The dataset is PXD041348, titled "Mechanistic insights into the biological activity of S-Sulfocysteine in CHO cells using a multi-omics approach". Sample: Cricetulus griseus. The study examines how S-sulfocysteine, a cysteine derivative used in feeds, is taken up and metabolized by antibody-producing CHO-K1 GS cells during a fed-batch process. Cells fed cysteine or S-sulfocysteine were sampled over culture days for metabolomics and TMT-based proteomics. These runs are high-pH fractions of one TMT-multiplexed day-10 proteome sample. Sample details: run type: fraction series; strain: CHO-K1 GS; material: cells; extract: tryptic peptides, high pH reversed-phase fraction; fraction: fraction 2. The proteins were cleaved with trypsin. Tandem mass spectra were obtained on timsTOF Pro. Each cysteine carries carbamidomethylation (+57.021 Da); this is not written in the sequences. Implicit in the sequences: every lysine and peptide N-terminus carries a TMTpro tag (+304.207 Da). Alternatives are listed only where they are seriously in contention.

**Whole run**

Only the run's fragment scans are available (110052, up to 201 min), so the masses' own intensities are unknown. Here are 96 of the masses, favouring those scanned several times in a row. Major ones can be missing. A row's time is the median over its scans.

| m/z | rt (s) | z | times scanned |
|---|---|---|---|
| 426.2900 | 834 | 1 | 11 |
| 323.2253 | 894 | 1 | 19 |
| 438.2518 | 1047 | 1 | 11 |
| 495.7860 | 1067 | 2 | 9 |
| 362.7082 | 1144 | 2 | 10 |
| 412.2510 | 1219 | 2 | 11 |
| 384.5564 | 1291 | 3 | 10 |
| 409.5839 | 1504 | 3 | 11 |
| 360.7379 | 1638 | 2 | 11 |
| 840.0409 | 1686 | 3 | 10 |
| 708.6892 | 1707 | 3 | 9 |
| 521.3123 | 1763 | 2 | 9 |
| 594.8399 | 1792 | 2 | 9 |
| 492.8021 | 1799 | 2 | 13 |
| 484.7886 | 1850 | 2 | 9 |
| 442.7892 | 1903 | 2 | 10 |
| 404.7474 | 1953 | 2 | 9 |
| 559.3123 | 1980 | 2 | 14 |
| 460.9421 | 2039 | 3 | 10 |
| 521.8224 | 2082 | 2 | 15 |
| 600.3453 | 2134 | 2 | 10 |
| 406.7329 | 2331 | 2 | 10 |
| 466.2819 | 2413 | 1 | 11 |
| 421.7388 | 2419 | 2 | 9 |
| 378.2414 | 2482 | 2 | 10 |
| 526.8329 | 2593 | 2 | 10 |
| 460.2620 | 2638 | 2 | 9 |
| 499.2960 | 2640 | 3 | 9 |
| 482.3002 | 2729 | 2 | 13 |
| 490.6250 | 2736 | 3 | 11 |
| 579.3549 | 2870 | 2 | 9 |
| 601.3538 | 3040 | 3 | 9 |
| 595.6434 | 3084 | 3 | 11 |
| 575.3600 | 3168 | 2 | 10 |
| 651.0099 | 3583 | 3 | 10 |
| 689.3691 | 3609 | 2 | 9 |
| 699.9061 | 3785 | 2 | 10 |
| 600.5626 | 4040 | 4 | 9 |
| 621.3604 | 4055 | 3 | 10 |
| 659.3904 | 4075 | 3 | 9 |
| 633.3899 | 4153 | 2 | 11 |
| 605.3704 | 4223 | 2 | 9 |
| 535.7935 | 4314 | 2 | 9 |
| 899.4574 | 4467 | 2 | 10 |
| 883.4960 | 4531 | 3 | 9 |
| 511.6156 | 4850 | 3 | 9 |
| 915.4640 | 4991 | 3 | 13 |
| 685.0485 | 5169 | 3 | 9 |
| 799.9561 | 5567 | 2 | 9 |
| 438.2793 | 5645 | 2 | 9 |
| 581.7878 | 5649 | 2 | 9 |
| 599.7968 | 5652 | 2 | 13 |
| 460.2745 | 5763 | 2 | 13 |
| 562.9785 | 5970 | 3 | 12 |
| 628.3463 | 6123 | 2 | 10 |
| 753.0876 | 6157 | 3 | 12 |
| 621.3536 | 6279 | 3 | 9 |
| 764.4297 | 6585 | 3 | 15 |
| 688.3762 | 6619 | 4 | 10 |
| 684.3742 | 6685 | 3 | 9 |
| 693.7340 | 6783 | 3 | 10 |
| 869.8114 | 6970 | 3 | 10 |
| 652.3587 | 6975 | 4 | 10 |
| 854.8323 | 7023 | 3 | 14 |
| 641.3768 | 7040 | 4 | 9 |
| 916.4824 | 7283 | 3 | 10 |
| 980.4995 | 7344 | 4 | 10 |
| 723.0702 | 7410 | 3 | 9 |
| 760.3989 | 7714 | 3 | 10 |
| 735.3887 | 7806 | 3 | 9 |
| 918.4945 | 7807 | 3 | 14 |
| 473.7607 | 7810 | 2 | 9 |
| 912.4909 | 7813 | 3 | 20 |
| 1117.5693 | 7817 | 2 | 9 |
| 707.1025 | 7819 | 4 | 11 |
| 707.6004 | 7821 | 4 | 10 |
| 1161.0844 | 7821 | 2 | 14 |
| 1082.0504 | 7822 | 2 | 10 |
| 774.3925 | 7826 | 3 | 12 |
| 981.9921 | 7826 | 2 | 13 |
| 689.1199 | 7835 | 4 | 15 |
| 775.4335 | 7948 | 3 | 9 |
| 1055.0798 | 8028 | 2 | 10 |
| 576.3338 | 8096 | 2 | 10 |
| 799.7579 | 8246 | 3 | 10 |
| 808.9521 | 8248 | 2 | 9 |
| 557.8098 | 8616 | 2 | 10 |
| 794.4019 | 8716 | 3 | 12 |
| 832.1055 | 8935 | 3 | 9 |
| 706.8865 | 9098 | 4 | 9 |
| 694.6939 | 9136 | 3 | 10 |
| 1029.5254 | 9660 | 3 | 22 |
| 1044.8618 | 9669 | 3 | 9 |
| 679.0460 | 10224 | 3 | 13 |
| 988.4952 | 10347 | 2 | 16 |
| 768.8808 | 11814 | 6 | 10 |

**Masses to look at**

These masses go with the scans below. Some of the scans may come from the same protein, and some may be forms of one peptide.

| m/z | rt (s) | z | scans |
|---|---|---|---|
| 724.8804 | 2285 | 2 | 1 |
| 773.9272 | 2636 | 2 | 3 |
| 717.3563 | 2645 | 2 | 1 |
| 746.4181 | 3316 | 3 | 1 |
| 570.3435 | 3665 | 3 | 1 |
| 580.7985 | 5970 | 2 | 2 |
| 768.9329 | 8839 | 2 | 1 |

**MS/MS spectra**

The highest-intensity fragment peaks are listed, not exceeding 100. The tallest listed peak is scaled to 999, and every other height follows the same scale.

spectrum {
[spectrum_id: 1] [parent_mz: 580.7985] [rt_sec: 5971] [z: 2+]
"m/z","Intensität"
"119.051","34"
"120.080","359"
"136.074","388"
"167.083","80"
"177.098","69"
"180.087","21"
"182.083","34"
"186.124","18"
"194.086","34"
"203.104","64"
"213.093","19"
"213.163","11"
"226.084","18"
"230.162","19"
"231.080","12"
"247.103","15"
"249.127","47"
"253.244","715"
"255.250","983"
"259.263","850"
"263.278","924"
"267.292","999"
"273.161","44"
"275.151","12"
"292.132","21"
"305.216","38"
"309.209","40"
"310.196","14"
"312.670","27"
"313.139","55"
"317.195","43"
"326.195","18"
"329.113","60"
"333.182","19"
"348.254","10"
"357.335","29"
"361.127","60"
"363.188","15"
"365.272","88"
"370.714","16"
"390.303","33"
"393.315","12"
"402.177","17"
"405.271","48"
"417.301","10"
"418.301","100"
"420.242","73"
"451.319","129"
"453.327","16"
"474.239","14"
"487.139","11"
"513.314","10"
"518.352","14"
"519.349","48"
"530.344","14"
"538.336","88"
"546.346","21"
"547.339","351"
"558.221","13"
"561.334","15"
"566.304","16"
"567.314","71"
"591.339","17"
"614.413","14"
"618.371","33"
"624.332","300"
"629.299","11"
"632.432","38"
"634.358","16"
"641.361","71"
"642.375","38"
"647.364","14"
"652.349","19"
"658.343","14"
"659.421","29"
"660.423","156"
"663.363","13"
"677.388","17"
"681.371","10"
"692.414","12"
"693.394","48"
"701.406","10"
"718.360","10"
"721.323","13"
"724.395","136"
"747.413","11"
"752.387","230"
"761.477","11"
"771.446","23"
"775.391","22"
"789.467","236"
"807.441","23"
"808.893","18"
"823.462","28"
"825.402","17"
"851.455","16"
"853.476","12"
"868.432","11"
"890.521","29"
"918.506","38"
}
Identified fragments: 182.083: y1 | 420.242: b1 | 567.314: b2 | 624.332: b3 | 752.387: b4 | 851.455: b5 | 292.132: y2-H2O | 724.395: a4 | 823.462: a5 | 120.080: imm. F | 136.074: imm. Y | 305.216: cleaved tag
Suggested sequence: DFGQVQY
Estimated confidence: outside chance
Alternatives: none
Protein: Lactadherin isoform X5 (Mfge8, A0A9J7JJT4), if the peptide is right

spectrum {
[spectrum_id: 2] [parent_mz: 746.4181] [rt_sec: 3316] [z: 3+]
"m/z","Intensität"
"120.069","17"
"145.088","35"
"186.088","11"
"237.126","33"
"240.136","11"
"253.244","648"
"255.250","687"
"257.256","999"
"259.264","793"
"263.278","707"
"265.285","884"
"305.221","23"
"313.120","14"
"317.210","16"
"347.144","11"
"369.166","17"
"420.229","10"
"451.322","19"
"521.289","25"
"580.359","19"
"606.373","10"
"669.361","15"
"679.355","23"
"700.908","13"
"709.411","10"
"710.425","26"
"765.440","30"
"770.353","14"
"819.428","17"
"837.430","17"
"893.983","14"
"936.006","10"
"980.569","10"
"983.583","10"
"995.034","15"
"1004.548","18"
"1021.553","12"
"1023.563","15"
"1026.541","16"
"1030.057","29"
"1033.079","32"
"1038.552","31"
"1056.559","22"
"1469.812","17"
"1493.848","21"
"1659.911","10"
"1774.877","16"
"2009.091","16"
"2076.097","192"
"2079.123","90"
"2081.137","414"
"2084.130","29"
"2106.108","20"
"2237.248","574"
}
Identified fragments: 451.322: y1 | 580.359: y2 | 709.411: y3 | 700.908: y7^2 | 521.289: b2 | 679.355: b4 | 837.430: b6 | 893.983: b12^2 | 819.428: b6-H2O | 2237.248: precursor
Suggested sequence: SESAASSTAKEEK
Estimated confidence: probable
Alternatives: none
Protein: Telomeric repeat-binding factor 2 (Terf2, A0A9J7FJP0)

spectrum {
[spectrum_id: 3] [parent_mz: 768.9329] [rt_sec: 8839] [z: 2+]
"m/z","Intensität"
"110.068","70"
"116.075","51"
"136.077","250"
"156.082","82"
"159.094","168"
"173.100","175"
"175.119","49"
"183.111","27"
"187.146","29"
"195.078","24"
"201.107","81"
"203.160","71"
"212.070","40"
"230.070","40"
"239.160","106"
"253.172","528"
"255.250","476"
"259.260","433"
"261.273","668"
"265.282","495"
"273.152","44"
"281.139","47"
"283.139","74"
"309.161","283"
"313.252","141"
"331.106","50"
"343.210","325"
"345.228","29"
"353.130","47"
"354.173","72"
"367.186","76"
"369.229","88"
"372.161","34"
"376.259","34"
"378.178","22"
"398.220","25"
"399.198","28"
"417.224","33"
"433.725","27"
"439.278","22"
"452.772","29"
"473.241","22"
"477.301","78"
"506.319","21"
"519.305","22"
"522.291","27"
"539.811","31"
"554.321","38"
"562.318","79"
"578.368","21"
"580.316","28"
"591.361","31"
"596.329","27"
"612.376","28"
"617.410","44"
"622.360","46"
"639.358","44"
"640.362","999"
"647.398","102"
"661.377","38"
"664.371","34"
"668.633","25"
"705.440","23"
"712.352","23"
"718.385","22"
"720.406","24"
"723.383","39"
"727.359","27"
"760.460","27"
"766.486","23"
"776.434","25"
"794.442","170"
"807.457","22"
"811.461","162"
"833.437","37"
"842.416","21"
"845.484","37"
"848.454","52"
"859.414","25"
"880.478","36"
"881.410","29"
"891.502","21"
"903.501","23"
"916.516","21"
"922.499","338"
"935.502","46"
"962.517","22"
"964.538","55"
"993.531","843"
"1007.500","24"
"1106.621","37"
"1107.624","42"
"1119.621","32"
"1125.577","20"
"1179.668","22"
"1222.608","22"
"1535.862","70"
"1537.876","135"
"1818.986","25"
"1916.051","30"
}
Identified fragments: 376.259: b1 | 477.301: b2 | 640.362: b3 | 794.442: b5 | 922.499: b6 | 993.531: b7 | 1106.621: b8 | 880.478: y9-NH3 | 622.360: b3-H2O | 776.434: b5-H2O | 612.376: a3 | 283.139: internal PGQ | 136.077: imm. Y | 1107.624: b8 isotope
Suggested sequence: ATYPGQAIAEVL
Estimated confidence: probable
Alternatives: none
Protein: Lactadherin isoform X5 (Mfge8, A0A9J7JJT4)

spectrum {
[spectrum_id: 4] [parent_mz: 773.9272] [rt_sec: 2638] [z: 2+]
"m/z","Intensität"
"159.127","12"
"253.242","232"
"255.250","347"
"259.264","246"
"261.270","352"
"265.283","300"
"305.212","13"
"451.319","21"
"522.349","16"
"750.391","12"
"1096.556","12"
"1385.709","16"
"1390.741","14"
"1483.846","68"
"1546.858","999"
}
Identified fragments: 451.319: y1 | 522.349: y2 | 750.391: b5 | 1096.556: b9 | 1546.858: precursor | 305.212: cleaved tag
Suggested sequence: SESAASSTAK
Estimated confidence: probable
Alternatives: none
Protein: Telomeric repeat-binding factor 2 (Terf2, A0A9J7FJP0)

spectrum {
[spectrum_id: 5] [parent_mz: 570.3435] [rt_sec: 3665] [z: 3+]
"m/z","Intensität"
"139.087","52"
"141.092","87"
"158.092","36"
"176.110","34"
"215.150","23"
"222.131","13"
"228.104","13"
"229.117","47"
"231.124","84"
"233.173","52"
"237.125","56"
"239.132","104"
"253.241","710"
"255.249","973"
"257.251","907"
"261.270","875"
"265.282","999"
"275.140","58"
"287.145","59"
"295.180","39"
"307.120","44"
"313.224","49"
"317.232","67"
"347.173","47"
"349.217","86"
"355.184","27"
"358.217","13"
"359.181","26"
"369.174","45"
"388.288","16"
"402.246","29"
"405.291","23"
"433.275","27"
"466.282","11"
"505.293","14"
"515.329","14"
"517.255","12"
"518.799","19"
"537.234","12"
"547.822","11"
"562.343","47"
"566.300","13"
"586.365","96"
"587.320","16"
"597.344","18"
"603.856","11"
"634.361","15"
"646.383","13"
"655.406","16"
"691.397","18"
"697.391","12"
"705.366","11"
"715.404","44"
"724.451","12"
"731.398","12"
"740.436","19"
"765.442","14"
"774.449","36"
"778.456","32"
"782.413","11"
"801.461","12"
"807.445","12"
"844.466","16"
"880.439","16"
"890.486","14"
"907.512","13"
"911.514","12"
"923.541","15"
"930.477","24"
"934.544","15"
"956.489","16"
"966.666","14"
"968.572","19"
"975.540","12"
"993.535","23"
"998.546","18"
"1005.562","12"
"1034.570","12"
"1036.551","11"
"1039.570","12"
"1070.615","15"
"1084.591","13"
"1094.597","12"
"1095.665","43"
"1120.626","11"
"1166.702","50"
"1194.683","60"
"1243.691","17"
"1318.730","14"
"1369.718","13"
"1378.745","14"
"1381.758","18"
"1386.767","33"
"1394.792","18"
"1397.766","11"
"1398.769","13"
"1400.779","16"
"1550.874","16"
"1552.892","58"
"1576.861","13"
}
Identified fragments: 402.246: y3 | 515.329: y4 | 586.365: y5 | 715.404: y6 | 844.466: y7 | 433.275: b1 | 562.343: b4^2 | 1194.683: b5 | 158.092: y1-NH3 | 697.391: y6-H2O | 1166.702: a5
Suggested sequence: QKEEALVQR
Estimated confidence: probable
Alternatives: none
Protein: Hsp90 co-chaperone Cdc37-like 1 (Cdc37l1, A0A061IG23)

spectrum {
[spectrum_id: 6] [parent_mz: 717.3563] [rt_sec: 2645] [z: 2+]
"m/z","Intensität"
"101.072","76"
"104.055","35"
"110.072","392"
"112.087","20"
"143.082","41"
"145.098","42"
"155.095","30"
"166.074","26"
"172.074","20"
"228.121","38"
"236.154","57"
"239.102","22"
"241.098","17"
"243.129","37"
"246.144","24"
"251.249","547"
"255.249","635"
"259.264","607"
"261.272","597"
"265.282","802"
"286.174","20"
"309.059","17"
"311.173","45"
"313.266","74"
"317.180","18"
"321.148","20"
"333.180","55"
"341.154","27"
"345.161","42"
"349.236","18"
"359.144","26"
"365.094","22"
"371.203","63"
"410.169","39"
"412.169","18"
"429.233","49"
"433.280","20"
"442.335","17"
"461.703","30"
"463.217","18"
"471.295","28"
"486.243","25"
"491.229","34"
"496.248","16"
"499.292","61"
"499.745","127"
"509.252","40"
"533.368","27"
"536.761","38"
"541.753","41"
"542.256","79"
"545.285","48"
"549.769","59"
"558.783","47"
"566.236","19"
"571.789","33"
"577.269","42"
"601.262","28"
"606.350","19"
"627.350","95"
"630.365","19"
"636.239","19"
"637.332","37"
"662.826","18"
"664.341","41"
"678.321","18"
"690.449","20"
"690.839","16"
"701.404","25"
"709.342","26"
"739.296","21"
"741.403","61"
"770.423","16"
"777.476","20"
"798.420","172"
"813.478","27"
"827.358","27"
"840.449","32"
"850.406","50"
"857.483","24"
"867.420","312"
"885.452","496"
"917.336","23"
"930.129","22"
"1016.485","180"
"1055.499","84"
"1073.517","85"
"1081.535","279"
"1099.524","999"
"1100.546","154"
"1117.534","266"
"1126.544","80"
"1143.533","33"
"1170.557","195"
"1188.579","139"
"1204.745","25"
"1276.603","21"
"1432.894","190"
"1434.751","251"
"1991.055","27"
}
Identified fragments: 246.144: y2 | 317.180: y3 | 499.292: b2 | 627.350: b3 | 741.403: b4 | 798.420: b5 | 885.452: b6 | 1016.485: b7 | 1117.534: b8 | 1188.579: b9 | 499.745: b7-H2O^2 | 1099.524: b8-H2O | 1170.557: b9-H2O | 471.295: a2 | 770.423: a5 | 286.174: internal TAI | 101.072: imm. Q | 104.055: imm. M | 110.072: imm. H
Suggested sequence: GHQNGSMTAIN
Estimated confidence: secure
Alternatives: none
Protein: Elongation of very long chain fatty acids protein 5 (Elovl5, G3I5G5)

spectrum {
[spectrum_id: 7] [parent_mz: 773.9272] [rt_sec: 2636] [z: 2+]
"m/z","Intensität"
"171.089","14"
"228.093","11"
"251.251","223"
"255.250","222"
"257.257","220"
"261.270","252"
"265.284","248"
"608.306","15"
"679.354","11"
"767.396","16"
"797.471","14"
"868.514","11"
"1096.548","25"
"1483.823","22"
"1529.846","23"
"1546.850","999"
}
Identified fragments: 797.471: y5 | 868.514: y6 | 679.354: b4 | 1096.548: b9 | 1546.850: precursor
Suggested sequence: SESAASSTAK
Estimated confidence: probable
Alternatives: none
Protein: Telomeric repeat-binding factor 2 (Terf2, A0A9J7FJP0)

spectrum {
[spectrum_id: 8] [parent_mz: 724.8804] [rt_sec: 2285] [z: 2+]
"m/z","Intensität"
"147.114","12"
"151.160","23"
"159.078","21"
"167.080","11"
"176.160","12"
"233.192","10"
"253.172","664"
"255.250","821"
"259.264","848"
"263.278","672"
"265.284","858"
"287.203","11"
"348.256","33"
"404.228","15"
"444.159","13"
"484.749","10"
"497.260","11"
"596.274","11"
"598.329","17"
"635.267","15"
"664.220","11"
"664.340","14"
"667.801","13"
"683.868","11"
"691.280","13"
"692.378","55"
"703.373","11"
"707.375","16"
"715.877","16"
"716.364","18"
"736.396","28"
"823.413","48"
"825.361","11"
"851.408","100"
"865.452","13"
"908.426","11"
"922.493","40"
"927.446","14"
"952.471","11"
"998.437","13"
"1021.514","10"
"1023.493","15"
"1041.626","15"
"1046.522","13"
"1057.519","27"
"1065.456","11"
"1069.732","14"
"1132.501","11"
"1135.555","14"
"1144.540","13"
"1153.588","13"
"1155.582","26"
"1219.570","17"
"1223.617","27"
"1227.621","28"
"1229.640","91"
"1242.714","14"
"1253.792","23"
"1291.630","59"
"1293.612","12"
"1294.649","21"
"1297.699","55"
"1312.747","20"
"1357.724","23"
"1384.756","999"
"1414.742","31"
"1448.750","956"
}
Identified fragments: 1057.519: y7 | 851.408: b6 | 998.437: b7 | 823.413: a6 | 715.877: precursor-H2O^2 | 716.364: precursor-NH3^2 | 1448.750: precursor
Suggested sequence: SAGESDM(+15.99)K
Estimated confidence: probable
Alternatives: none
Protein: Elongation of very long chain fatty acids protein 5 (Elovl5, G3I5G5)

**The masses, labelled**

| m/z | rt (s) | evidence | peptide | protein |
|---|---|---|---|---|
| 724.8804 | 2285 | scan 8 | SAGESDM(+15.99)K | Elovl5 |
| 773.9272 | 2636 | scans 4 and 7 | SESAASSTAK | Terf2 |
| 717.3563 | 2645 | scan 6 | GHQNGSMTAIN | Elovl5 |
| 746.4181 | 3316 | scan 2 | SESAASSTAKEEK | Terf2 |
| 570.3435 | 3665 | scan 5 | QKEEALVQR | Cdc37l1 |
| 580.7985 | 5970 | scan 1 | DFGQVQY (only a guess) | Mfge8, if the peptide is right |
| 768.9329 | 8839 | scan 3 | ATYPGQAIAEVL | Mfge8 |

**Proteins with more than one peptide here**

- Scans 2, 4 and 7: 2 peptides of Telomeric repeat-binding factor 2 (Terf2, A0A9J7FJP0). These scans cover residues 288-300 of its 542 residues.
- Scans 6 and 8: 2 peptides of Elongation of very long chain fatty acids protein 5 (Elovl5, G3I5G5). These scans cover residues 101-108 and 268-278 of its 299 residues.